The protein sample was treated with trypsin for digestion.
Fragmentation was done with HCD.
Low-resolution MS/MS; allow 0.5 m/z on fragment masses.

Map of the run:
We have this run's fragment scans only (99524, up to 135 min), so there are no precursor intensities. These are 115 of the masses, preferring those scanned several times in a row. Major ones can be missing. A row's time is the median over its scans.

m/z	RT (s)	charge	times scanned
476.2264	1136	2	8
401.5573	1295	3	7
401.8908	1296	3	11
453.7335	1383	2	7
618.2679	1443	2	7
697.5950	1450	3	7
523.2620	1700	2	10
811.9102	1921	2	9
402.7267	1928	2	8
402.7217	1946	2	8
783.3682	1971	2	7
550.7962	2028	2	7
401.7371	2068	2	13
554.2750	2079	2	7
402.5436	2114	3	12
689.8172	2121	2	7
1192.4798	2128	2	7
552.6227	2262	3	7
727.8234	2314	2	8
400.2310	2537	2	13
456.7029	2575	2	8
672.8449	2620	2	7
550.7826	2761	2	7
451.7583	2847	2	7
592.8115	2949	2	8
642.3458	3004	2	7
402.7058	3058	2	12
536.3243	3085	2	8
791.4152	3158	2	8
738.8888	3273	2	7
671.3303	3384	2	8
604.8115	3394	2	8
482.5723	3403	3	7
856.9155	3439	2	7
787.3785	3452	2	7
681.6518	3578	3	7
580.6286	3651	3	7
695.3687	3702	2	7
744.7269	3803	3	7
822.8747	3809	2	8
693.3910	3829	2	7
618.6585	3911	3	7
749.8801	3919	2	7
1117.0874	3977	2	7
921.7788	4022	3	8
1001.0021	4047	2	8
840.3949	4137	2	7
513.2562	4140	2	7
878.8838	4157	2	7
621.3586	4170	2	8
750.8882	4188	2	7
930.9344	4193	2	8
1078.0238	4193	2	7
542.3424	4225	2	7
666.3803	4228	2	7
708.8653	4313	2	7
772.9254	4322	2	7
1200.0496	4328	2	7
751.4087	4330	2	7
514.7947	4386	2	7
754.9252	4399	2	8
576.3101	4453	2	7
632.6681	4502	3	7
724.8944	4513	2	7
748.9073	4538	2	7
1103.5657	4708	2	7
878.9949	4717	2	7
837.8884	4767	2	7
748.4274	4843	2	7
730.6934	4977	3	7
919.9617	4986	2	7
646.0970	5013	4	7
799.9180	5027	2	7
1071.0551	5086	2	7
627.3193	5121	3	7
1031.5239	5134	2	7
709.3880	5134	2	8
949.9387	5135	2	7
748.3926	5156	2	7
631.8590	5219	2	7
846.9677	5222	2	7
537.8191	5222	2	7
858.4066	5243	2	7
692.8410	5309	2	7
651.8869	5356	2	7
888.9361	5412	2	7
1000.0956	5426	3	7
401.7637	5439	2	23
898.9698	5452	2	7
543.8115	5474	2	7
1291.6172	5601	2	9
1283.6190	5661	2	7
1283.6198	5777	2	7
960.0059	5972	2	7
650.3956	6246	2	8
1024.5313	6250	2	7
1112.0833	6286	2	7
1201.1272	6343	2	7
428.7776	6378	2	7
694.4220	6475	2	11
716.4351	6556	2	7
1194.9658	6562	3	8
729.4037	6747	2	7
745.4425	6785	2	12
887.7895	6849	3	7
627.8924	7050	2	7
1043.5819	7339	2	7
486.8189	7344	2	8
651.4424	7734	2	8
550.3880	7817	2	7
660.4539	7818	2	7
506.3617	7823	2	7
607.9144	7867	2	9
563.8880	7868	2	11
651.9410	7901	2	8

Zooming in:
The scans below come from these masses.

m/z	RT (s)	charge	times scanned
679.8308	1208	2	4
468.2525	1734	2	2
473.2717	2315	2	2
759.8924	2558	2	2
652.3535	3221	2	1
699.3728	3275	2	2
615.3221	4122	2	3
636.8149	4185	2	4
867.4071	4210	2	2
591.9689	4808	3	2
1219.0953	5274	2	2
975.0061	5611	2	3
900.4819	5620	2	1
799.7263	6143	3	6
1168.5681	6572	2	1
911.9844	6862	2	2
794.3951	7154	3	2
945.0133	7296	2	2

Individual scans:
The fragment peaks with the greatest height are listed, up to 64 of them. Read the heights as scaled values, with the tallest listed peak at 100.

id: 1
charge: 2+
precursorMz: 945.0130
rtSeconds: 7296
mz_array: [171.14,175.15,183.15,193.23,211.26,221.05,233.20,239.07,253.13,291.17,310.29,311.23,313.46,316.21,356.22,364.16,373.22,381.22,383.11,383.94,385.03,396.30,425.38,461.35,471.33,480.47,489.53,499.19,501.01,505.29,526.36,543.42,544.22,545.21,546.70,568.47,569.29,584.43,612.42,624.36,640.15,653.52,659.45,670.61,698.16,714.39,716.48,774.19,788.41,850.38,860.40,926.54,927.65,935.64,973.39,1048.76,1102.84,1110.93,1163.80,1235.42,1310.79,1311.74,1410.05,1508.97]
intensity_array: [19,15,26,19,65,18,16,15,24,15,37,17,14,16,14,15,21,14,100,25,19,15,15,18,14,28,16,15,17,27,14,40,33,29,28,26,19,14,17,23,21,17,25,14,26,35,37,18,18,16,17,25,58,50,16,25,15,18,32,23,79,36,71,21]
Labelled peaks: 175.15 -> y1, 659.45 -> y6, 788.41 -> y7, 935.64 -> y8, 1048.76 -> y9, 1163.80 -> y10, 1310.79 -> y11, 1410.05 -> y12, 1508.97 -> y13, 860.40 -> y15(2+), 171.14 -> b2, 381.22 -> b4, 480.47 -> b5, 1311.74 -> y11 13C
Likeliest peptide: GLPIVVFDIFEEGNLAR [0.99]

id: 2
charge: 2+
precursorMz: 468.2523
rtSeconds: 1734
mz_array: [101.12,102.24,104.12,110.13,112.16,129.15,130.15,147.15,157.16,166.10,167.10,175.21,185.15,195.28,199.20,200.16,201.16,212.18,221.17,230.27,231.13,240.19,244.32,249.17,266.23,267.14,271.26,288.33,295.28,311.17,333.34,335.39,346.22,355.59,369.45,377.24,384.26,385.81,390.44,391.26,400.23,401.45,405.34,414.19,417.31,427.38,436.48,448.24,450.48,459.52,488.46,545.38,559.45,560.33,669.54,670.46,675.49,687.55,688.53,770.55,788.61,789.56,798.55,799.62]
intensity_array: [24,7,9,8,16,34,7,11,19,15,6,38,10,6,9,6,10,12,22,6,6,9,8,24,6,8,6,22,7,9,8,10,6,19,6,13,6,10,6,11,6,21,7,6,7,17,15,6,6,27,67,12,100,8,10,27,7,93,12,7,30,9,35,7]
Labelled peaks: 175.21 -> y1, 288.33 -> y2, 401.45 -> y3, 488.46 -> y4, 559.45 -> y5, 687.55 -> y6, 788.61 -> y7, 249.17 -> b2, 377.24 -> b3, 448.24 -> b4, 157.16 -> y1-H2O, 669.54 -> y6-H2O, 670.46 -> y6-NH3, 770.55 -> y7-H2O, 221.17 -> a2, 459.52 -> parent-H2O(2+), 560.33 -> y5 13C, 688.53 -> y6 13C, 789.56 -> y7 13C
Likeliest peptide: M(+15.99)TQASLIR [0.99]

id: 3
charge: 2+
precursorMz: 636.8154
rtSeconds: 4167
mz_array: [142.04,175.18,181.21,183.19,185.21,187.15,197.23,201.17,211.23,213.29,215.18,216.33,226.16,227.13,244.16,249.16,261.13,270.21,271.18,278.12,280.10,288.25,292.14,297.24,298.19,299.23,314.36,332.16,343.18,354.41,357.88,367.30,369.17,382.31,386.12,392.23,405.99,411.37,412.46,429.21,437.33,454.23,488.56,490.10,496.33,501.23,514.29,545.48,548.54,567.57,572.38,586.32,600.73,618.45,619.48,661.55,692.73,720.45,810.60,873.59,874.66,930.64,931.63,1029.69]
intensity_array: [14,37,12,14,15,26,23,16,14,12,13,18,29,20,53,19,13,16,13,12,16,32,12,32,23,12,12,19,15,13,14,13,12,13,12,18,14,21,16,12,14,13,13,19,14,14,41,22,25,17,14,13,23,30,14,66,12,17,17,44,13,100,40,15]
Labelled peaks: 175.18 -> y1, 288.25 -> y2, 514.29 -> y4, 661.55 -> y5, 873.59 -> y7, 437.33 -> y7(2+), 930.64 -> y8, 1029.69 -> y9, 572.38 -> y10(2+), 244.16 -> b2, 343.18 -> b3, 270.21 -> y2-H2O, 496.33 -> y4-H2O, 226.16 -> b2-H2O, 382.31 -> b4-H2O, 874.66 -> y7 13C, 931.63 -> y8 13C
Likeliest peptide: ENVGPDFPELR [0.99]

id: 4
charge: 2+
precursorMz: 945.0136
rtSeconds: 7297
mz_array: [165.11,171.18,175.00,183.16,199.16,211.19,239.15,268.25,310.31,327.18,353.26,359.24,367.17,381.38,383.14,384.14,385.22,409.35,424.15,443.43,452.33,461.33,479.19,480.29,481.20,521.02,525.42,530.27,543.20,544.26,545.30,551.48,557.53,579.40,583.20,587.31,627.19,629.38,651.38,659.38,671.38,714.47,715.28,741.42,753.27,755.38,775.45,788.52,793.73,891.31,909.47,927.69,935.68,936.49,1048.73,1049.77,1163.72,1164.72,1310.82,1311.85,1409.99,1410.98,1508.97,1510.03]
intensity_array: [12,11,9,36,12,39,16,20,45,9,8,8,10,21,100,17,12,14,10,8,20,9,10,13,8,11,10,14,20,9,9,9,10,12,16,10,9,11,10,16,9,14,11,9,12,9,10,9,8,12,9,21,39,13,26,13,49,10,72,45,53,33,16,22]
The same precursor as scan 1 and at about the same time. Recurring here: that scan's y6, y7, y8, y9, y10, y11, y12 and y13.
Labelled peaks: 359.24 -> y3, 530.27 -> y5, 659.38 -> y6, 788.52 -> y7, 935.68 -> y8, 1048.73 -> y9, 1163.72 -> y10, 1310.82 -> y11, 1409.99 -> y12, 1508.97 -> y13, 755.38 -> y13(2+), 171.18 -> b2, 268.25 -> b3, 381.38 -> b4, 480.29 -> b5, 579.40 -> b6, 452.33 -> a5, 551.48 -> a6, 1049.77 -> y9 13C, 1164.72 -> y10 13C, 1311.85 -> y11 13C, 1410.98 -> y12 13C
Likeliest peptide: GLPIVVFDIFEEGNLAR [0.99]

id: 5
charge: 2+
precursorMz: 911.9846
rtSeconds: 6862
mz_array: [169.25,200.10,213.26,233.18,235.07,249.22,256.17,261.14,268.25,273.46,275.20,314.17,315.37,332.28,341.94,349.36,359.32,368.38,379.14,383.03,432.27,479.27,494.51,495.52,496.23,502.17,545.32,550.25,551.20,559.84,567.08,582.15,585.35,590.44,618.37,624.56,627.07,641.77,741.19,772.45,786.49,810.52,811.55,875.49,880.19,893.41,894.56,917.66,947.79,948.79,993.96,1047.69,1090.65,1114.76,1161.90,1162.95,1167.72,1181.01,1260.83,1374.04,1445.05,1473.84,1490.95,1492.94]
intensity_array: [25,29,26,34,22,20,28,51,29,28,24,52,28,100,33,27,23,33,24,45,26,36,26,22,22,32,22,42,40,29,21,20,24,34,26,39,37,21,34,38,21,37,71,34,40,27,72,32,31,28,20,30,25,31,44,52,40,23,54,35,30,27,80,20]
Labelled peaks: 359.32 -> y3, 947.79 -> y9, 1161.90 -> y11, 1260.83 -> y12, 1374.04 -> y13, 1445.05 -> y14, 235.07 -> b2, 379.14 -> b4, 432.27 -> b5-H2O, 545.32 -> b6-H2O
Likeliest peptide: SM(+15.99)GSALVDVFDAGVVLVK [0.90]

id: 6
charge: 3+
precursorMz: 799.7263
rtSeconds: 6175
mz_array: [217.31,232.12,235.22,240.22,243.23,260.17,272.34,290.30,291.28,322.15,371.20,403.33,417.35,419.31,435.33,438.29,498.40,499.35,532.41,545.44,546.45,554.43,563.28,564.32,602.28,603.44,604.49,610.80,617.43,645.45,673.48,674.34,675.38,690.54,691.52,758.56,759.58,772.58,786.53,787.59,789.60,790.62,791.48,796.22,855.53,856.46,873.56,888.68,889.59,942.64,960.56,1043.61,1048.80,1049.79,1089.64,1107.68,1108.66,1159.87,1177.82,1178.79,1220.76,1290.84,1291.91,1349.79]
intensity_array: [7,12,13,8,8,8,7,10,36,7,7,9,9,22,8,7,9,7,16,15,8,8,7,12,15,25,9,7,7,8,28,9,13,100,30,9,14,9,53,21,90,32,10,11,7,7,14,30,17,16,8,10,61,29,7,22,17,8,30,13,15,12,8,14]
Labelled peaks: 291.28 -> y3, 419.31 -> y4, 532.41 -> y5, 603.44 -> y6, 690.54 -> y7, 789.60 -> y8, 888.68 -> y9, 1048.80 -> y10, 1177.82 -> y11, 1290.84 -> y12, 673.48 -> b6, 786.53 -> b7, 873.56 -> b8, 960.56 -> b9, 1107.68 -> b10, 554.43 -> b10(2+), 1220.76 -> b11, 610.80 -> b11(2+), 1349.79 -> b12, 675.38 -> b12(2+), 772.58 -> y8-NH3, 240.22 -> b2-NH3, 855.53 -> b8-H2O, 856.46 -> b8-NH3, 942.64 -> b9-H2O, 1089.64 -> b10-H2O, 796.22 -> b14-H2O(2+), 645.45 -> a6, 758.56 -> a7, 604.49 -> y6 13C, 674.34 -> b6 13C, 691.52 -> y7 13C, 787.59 -> b7 13C, 790.62 -> y8 13C, 889.59 -> y9 13C, 1049.79 -> y10 13C, 1108.66 -> b10 13C, 1178.79 -> y11 13C, 1291.91 -> y12 13C
Likeliest peptide: KQSEEAISSM(+15.99)LEC(+57.02)VVSALQSGK [0.99]

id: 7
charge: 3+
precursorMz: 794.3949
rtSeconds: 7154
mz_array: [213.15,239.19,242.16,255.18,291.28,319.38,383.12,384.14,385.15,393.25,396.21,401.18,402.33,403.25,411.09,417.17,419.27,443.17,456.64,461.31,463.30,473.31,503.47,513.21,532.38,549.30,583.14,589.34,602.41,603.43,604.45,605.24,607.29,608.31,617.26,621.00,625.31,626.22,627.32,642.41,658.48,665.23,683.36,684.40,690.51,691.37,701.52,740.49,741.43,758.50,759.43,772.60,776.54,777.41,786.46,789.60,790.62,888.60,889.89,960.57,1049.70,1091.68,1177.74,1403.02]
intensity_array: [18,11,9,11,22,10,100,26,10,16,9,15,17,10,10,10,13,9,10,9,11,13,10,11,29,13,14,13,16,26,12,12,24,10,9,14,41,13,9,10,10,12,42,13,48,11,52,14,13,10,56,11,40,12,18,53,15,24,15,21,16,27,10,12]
Compared with scan 6, this peptide measures about 15.99 Da lighter. The peaks in common include that scan's y3, y4, y5, y6, y7, y8, y9 and y11. Moved by the same mass: that scan's b10 to 1091.68.
Labelled peaks: 291.28 -> y3, 419.27 -> y4, 532.38 -> y5, 603.43 -> y6, 690.51 -> y7, 789.60 -> y8, 888.60 -> y9, 1177.74 -> y11, 589.34 -> y11(2+), 473.31 -> b4, 602.41 -> b5, 786.46 -> b7, 960.57 -> b9, 1091.68 -> b10, 402.33 -> y4-NH3, 239.19 -> b2-H2O, 658.48 -> b12-H2O(2+), 758.50 -> a7, 604.45 -> y6 13C, 691.37 -> y7 13C, 790.62 -> y8 13C
Likeliest peptide: KQSEEAISSMLEC(+57.02)VVSALQSGK [0.99]

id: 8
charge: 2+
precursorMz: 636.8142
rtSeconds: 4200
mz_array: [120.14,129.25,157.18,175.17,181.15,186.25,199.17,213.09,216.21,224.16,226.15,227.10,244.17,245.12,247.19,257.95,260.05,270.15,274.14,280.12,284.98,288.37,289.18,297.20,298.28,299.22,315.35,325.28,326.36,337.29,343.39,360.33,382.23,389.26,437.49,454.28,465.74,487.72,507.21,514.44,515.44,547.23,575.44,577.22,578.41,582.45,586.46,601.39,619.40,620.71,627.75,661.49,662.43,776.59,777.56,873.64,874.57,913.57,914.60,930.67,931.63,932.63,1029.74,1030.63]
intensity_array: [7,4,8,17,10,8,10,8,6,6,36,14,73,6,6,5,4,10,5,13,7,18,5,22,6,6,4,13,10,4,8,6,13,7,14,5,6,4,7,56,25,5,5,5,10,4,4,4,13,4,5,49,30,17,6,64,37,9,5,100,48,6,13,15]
Same precursor as scan 3. Recurring here: scan 3's y1, y2, y4, y5, y7, y7(2+), y8 and y9.
Labelled peaks: 175.17 -> y1, 288.37 -> y2, 514.44 -> y4, 661.49 -> y5, 776.59 -> y6, 873.64 -> y7, 437.49 -> y7(2+), 930.67 -> y8, 1029.74 -> y9, 244.17 -> b2, 343.39 -> b3, 157.18 -> y1-H2O, 913.57 -> y8-NH3, 226.15 -> b2-H2O, 325.28 -> b3-H2O, 382.23 -> b4-H2O, 216.21 -> a2, 315.35 -> a3, 120.14 -> immonium F, 515.44 -> y4 13C, 777.56 -> y6 13C, 874.57 -> y7 13C, 914.60 -> y8-NH3 13C, 931.63 -> y8 13C
Likeliest peptide: ENVGPDFPELR [0.99]

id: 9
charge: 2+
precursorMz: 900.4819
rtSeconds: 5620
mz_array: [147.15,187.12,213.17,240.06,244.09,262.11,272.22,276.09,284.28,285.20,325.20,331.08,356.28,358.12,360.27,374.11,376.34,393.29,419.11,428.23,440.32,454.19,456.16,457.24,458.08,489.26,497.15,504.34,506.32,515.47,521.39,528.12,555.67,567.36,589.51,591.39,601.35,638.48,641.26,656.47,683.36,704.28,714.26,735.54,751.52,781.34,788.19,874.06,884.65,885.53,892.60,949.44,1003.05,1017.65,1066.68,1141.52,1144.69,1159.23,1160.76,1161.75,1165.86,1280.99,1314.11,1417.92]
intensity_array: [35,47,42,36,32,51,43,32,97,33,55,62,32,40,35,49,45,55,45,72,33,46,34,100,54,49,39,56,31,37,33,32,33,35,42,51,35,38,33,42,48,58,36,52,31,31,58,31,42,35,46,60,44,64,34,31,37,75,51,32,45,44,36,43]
Labelled peaks: 147.15 -> y1, 454.19 -> y4, 638.48 -> y6, 735.54 -> y7, 1144.69 -> y10, 1417.92 -> y13, 213.17 -> b2, 284.28 -> b3, 440.32 -> b5, 656.47 -> b7
Likeliest peptide: LVAVGN(+0.98)TFVYPIAGYSK [0.95]

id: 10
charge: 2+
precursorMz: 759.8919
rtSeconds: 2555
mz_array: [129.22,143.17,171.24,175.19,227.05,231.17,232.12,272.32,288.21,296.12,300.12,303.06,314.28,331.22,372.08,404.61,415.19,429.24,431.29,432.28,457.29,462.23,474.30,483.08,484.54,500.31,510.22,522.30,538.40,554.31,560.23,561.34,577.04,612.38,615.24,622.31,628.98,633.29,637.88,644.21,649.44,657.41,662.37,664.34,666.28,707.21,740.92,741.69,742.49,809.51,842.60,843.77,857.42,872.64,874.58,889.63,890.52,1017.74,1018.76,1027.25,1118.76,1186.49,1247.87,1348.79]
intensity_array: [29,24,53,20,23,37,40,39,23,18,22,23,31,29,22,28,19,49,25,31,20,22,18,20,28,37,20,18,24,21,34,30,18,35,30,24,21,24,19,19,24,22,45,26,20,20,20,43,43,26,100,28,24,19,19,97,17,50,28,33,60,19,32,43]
Labelled peaks: 175.19 -> y1, 232.12 -> y2, 331.22 -> y3, 432.28 -> y4, 662.37 -> y6, 889.63 -> y8, 1017.74 -> y9, 1118.76 -> y10, 560.23 -> y10(2+), 1247.87 -> y11, 1348.79 -> y12, 171.24 -> b2, 272.32 -> b3, 857.42 -> b8, 872.64 -> y8-NH3, 484.54 -> b5-H2O, 612.38 -> b6-H2O, 143.17 -> a2, 474.30 -> a5, 890.52 -> y8 13C, 1018.76 -> y9 13C
Likeliest peptide: AVTETQQVTETVGR [0.99]

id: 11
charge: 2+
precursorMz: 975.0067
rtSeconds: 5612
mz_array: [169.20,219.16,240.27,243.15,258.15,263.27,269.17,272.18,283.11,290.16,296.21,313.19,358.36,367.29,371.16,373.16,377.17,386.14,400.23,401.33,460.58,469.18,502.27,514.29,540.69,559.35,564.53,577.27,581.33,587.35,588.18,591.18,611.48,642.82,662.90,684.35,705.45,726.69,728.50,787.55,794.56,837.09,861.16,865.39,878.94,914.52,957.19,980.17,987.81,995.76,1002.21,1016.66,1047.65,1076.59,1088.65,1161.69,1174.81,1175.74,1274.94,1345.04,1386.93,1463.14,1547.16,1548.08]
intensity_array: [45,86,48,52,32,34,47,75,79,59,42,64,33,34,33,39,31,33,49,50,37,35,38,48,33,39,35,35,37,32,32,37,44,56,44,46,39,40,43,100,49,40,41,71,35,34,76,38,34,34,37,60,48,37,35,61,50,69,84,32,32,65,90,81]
Labelled peaks: 787.55 -> y7, 1047.65 -> y9, 1161.69 -> y11, 1274.94 -> y12, 219.16 -> b2, 290.16 -> b3, 272.18 -> b3-H2O
Likeliest peptide: M(+15.99)AALGQSIGGIFPSDEIVK [0.99]

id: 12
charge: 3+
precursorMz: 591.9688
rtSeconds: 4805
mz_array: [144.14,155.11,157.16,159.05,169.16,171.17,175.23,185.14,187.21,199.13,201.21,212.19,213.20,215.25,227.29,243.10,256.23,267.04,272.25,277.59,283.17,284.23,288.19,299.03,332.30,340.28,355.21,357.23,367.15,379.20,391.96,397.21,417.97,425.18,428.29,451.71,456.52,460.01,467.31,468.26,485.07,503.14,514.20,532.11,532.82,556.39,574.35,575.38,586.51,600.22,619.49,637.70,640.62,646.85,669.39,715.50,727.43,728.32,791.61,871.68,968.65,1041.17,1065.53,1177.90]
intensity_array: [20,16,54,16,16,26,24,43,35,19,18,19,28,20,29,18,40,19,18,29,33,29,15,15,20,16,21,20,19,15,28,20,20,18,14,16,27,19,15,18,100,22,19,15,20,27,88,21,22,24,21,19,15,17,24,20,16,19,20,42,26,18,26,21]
Labelled peaks: 175.23 -> y1, 288.19 -> y2, 425.18 -> y3, 213.20 -> y3(2+), 669.39 -> y5, 391.96 -> y6(2+), 532.82 -> y9(2+), 185.14 -> b2, 791.61 -> b14-H2O(2+), 157.16 -> a2 or y1-H2O, 159.05 -> immonium W
Likeliest peptide: SPEPWLGPQLDEHLR [0.99]

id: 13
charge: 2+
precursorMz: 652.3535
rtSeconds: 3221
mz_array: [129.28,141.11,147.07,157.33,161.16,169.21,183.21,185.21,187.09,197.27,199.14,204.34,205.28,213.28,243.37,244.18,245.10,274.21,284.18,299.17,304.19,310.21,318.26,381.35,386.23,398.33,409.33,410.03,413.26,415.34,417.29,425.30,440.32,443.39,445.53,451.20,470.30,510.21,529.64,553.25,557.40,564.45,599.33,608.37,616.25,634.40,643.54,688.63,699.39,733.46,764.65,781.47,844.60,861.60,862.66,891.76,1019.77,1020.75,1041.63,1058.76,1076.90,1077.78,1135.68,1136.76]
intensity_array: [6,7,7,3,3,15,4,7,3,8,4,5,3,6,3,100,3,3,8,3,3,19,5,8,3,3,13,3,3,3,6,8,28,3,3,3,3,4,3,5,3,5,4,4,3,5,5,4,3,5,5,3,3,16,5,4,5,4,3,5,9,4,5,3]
Labelled peaks: 204.34 -> y2, 318.26 -> y3, 417.29 -> y4, 564.45 -> y5, 764.65 -> y7, 861.60 -> y8, 1019.77 -> y10, 1076.90 -> y11, 443.39 -> b6, 844.60 -> y8-NH3, 1058.76 -> y11-H2O, 425.30 -> b6-H2O, 415.34 -> a6, 862.66 -> y8 13C, 1020.75 -> y10 13C, 1077.78 -> y11 13C
Likeliest peptide: AGVGGTPTVFVNGK [0.99]

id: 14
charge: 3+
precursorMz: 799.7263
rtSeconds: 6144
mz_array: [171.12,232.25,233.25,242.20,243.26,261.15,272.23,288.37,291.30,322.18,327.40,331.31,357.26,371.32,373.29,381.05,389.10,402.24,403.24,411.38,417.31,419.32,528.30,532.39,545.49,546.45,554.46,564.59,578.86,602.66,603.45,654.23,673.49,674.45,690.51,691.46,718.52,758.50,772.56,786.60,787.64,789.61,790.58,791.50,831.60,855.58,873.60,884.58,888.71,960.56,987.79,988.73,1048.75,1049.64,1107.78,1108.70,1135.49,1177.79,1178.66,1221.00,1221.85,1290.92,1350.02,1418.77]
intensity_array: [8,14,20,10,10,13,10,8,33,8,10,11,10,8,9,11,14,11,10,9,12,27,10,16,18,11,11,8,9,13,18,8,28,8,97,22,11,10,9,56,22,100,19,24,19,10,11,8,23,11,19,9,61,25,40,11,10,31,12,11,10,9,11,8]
The same precursor as scan 6. The peaks in common include scan 6's y5, y6, y7, y8, y9, y10, y11 and y12.
Labelled peaks: 291.30 -> y3, 419.32 -> y4, 532.39 -> y5, 603.45 -> y6, 690.51 -> y7, 789.61 -> y8, 888.71 -> y9, 1048.75 -> y10, 1177.79 -> y11, 1290.92 -> y12, 1135.49 -> y21(2+), 673.49 -> b6, 786.60 -> b7, 873.60 -> b8, 960.56 -> b9, 1107.78 -> b10, 554.46 -> b10(2+), 772.56 -> y8-NH3, 327.40 -> b3-NH3, 855.58 -> b8-H2O, 674.45 -> b6 13C, 691.46 -> y7 13C, 787.64 -> b7 13C, 790.58 -> y8 13C, 1049.64 -> y10 13C, 1108.70 -> b10 13C, 1178.66 -> y11 13C
Likeliest peptide: KQSEEAISSM(+15.99)LEC(+57.02)VVSALQSGK [0.99]

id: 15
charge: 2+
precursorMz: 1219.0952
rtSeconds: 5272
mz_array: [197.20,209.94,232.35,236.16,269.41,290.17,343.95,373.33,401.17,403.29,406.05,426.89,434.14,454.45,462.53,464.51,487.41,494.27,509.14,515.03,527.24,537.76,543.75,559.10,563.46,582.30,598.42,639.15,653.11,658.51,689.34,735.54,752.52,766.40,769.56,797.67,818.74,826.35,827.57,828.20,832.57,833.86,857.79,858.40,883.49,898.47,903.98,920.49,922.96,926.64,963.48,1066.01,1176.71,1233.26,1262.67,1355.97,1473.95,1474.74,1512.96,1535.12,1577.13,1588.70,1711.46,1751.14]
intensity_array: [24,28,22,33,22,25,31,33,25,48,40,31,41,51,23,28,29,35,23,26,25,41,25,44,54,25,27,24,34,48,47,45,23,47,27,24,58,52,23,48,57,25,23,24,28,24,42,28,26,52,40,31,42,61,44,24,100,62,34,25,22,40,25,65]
Labelled peaks: 290.17 -> y2, 403.29 -> y3, 735.54 -> y6, 832.57 -> y7, 689.34 -> y13(2+), 1473.95 -> y14, 1751.14 -> y16, 963.48 -> b9, 598.42 -> b6-NH3, 232.35 -> a3, 658.51 -> a7
Likeliest peptide: TSAQNIAYNPDTGVTAPFANLDR at M+1 [0.40]

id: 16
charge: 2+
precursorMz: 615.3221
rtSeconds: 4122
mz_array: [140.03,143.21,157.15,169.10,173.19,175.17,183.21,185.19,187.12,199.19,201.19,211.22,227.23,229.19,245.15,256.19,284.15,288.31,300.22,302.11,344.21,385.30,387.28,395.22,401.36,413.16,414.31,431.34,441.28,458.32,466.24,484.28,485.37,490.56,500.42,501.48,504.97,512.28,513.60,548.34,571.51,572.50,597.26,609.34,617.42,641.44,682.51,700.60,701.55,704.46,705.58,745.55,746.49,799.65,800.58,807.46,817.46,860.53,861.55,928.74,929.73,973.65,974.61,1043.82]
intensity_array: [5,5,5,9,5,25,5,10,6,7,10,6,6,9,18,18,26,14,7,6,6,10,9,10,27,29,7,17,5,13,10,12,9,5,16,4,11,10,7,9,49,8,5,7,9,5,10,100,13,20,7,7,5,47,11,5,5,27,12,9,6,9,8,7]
Labelled peaks: 175.17 -> y1, 288.31 -> y2, 401.36 -> y3, 500.42 -> y4, 571.51 -> y5, 700.60 -> y6, 799.65 -> y7, 928.74 -> y8, 1043.82 -> y9, 187.12 -> b2, 302.11 -> b3, 431.34 -> b4, 157.15 -> y1-H2O, 682.51 -> y6-H2O, 169.10 -> b2-H2O, 284.15 -> b3-H2O, 413.16 -> b4-H2O, 512.28 -> b5-H2O, 641.44 -> b6-H2O, 414.31 -> b4-H2O 13C, 501.48 -> y4 13C, 572.50 -> y5 13C, 701.55 -> y6 13C, 800.58 -> y7 13C, 929.73 -> y8 13C
Likeliest peptide: EGDEVEAVILR [0.99]

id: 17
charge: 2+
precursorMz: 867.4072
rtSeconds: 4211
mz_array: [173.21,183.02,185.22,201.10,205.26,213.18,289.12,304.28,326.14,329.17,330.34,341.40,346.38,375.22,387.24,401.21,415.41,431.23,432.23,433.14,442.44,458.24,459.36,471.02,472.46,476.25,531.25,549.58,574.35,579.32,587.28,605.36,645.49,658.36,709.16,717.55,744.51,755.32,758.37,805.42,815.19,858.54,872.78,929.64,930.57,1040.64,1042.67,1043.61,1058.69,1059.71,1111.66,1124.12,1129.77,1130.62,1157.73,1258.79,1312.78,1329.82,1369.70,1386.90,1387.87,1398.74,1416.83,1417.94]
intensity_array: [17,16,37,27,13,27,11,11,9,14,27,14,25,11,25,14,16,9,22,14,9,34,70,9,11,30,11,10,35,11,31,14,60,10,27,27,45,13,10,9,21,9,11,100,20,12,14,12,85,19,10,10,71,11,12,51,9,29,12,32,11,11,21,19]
Labelled peaks: 346.38 -> y3, 459.36 -> y4, 574.35 -> y5, 645.49 -> y6, 744.51 -> y7, 929.64 -> y9, 1058.69 -> y10, 1129.77 -> y11, 1258.79 -> y12, 1329.82 -> y13, 1386.90 -> y14, 201.10 -> b2, 476.25 -> b5, 605.36 -> b6, 805.42 -> b8, 442.44 -> y4-NH3, 1040.64 -> y10-H2O, 1111.66 -> y11-H2O, 1312.78 -> y13-NH3, 330.34 -> b3-H2O, 387.24 -> b4-H2O, 658.36 -> b7-H2O, 173.21 -> a2, 858.54 -> parent-H2O(2+), 930.57 -> y9 13C, 1059.71 -> y10 13C, 1130.62 -> y11 13C, 1387.87 -> y14 13C
Likeliest peptide: EAFGAEAEGQVADLGNR [0.99]

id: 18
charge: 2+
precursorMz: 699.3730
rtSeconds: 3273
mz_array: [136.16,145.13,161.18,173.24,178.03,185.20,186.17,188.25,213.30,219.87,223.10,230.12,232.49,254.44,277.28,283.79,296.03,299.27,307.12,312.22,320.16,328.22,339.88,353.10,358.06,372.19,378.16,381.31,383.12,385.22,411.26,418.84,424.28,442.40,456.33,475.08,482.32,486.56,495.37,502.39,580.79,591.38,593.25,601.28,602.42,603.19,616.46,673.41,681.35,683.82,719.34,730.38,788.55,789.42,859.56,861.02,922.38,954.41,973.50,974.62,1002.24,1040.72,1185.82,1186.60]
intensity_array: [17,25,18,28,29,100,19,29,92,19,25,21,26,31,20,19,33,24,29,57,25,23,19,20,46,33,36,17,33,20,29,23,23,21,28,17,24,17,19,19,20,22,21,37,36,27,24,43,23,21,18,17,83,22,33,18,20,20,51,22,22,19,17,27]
Labelled peaks: 602.42 -> y6, 673.41 -> y7, 788.55 -> y8, 859.56 -> y9, 973.50 -> y10, 1185.82 -> y12, 213.30 -> b2, 312.22 -> b3, 185.20 -> a2, 789.42 -> y8 13C, 974.62 -> y10 13C
Likeliest peptide: VLVLNADAPDGSAR [0.99]

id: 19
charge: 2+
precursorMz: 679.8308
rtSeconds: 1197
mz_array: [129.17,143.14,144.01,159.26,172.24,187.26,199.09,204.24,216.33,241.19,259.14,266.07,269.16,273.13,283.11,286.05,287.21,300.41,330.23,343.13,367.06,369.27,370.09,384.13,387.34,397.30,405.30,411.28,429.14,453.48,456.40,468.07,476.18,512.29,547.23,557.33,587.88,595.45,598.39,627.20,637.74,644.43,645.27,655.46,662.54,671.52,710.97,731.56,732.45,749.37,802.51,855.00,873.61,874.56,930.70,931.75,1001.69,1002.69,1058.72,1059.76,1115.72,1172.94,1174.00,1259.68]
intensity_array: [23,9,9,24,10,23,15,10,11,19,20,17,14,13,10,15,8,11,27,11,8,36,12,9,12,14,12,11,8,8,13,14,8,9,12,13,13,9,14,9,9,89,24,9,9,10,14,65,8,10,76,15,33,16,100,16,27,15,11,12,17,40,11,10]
Labelled peaks: 405.30 -> y3, 644.43 -> y6, 731.56 -> y7, 802.51 -> y8, 873.61 -> y9, 930.70 -> y10, 1001.69 -> y11, 1058.72 -> y12, 1115.72 -> y13, 1172.94 -> y14, 1259.68 -> y15, 187.26 -> b2, 557.33 -> b8, 387.34 -> y3-H2O, 411.28 -> b6-H2O, 159.26 -> a2, 216.33 -> a3, 645.27 -> y6 13C, 732.45 -> y7 13C, 874.56 -> y9 13C, 931.75 -> y10 13C, 1002.69 -> y11 13C, 1174.00 -> y14 13C
Likeliest peptide: VSGGGAGAASPAAEEK [0.99]

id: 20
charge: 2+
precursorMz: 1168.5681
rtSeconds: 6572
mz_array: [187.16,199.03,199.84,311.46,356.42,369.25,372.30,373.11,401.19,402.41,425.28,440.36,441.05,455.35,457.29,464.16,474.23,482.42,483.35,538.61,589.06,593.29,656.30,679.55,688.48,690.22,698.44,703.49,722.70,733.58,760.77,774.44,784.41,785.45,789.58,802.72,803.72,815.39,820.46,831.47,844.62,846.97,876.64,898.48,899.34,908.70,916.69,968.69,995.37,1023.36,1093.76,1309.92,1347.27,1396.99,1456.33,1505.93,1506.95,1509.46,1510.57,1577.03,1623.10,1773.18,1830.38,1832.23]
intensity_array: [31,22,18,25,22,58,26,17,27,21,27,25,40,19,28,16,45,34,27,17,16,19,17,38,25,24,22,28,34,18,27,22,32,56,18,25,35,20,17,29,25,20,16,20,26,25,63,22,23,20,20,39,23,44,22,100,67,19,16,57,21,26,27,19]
Labelled peaks: 474.23 -> y4, 1309.92 -> y11, 1505.93 -> y13, 1577.03 -> y14, 1773.18 -> y16, 1830.38 -> y17, 760.77 -> b7, 831.47 -> b8, 803.72 -> a8, 1506.95 -> y13 13C
Likeliest peptide: EETFGPVAPVTIFDTEEEGLR [0.90]

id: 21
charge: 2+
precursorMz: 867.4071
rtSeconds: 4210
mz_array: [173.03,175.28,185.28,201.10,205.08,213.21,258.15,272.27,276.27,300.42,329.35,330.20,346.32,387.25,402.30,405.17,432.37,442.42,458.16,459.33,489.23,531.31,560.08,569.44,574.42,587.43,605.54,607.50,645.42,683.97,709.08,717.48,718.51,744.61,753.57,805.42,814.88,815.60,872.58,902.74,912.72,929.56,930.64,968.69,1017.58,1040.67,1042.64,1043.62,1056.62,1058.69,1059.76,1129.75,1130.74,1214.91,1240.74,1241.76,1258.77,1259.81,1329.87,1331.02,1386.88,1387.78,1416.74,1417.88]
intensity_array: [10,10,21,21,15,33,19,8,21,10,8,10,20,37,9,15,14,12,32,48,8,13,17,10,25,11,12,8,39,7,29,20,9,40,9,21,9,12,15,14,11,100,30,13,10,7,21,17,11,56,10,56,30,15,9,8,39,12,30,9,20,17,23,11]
Same precursor as scan 17 and at about the same time. The peaks in common include that scan's y6, y7, y9, y10, y11, y12, y13 and y14.
Labelled peaks: 175.28 -> y1, 346.32 -> y3, 459.33 -> y4, 574.42 -> y5, 645.42 -> y6, 744.61 -> y7, 872.58 -> y8, 929.56 -> y9, 1058.69 -> y10, 1129.75 -> y11, 1258.77 -> y12, 1329.87 -> y13, 1386.88 -> y14, 201.10 -> b2, 405.17 -> b4, 805.42 -> b8, 272.27 -> y2-NH3, 329.35 -> y3-NH3, 442.42 -> y4-NH3, 1040.67 -> y10-H2O, 1240.74 -> y12-H2O, 330.20 -> b3-H2O, 387.25 -> b4-H2O, 587.43 -> b6-H2O, 930.64 -> y9 13C, 1059.76 -> y10 13C, 1130.74 -> y11 13C, 1241.76 -> y12-H2O 13C, 1259.81 -> y12 13C, 1331.02 -> y13 13C, 1387.78 -> y14 13C
Likeliest peptide: EAFGAEAEGQVADLGNR [0.99]

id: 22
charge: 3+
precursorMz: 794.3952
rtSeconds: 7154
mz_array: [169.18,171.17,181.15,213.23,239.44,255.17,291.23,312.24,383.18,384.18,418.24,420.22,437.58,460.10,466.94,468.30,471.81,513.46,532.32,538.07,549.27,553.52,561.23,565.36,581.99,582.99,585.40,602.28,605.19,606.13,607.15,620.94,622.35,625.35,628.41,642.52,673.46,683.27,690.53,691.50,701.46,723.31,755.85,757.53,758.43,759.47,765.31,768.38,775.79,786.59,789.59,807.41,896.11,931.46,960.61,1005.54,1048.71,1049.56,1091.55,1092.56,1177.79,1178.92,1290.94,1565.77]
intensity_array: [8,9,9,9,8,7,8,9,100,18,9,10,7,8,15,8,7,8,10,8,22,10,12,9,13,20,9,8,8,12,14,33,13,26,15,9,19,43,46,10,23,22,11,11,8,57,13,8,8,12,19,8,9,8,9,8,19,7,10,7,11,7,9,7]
Same precursor as scan 7 and at about the same time. The peaks in common include scan 7's b7, b9, b10, y3, y5, y7, y8 and y11.
Labelled peaks: 291.23 -> y3, 532.32 -> y5, 690.53 -> y7, 789.59 -> y8, 1048.71 -> y10, 1177.79 -> y11, 1290.94 -> y12, 602.28 -> b5, 673.46 -> b6, 786.59 -> b7, 437.58 -> b8(2+), 960.61 -> b9, 1091.55 -> b10, 471.81 -> b9-H2O(2+), 585.40 -> b5-NH3 or y6-H2O, 691.50 -> y7 13C, 1049.56 -> y10 13C, 1092.56 -> b10 13C, 1178.92 -> y11 13C
Likeliest peptide: KQSEEAISSMLEC(+57.02)VVSALQSGK [0.99]

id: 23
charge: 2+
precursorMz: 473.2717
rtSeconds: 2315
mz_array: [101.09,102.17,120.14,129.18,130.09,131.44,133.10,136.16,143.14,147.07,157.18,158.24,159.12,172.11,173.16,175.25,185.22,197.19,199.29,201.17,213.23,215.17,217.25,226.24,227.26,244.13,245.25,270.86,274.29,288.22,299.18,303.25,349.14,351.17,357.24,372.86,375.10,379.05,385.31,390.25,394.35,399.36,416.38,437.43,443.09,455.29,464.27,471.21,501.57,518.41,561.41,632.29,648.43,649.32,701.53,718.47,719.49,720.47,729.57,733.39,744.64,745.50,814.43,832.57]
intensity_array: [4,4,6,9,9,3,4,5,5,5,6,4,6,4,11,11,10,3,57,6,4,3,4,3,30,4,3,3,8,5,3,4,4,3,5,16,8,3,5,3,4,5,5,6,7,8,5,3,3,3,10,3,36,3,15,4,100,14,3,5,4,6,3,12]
Labelled peaks: 175.25 -> y1, 561.41 -> y5, 648.43 -> y6, 719.49 -> y7, 832.57 -> y8, 227.26 -> b2, 385.31 -> b4, 157.18 -> y1-H2O, 701.53 -> y7-H2O, 199.29 -> a2, 649.32 -> y6 13C, 720.47 -> y7 13C
Likeliest peptide: LLASGEISR [0.99]

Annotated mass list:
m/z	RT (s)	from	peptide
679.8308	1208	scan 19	VSGGGAGAASPAAEEK
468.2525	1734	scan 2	M(+15.99)TQASLIR
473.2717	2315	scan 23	LLASGEISR
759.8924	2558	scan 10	AVTETQQVTETVGR
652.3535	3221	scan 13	AGVGGTPTVFVNGK
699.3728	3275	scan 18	VLVLNADAPDGSAR
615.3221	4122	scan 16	EGDEVEAVILR
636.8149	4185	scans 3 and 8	ENVGPDFPELR
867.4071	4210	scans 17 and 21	EAFGAEAEGQVADLGNR
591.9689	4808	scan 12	SPEPWLGPQLDEHLR
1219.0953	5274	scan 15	TSAQNIAYNPDTGVTAPFANLDR at M+1 (only a guess)
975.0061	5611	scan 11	M(+15.99)AALGQSIGGIFPSDEIVK
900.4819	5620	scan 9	LVAVGN(+0.98)TFVYPIAGYSK
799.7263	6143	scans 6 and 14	KQSEEAISSM(+15.99)LEC(+57.02)VVSALQSGK
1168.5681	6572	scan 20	EETFGPVAPVTIFDTEEEGLR
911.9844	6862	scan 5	SM(+15.99)GSALVDVFDAGVVLVK
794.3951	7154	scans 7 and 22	KQSEEAISSMLEC(+57.02)VVSALQSGK
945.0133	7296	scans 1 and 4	GLPIVVFDIFEEGNLAR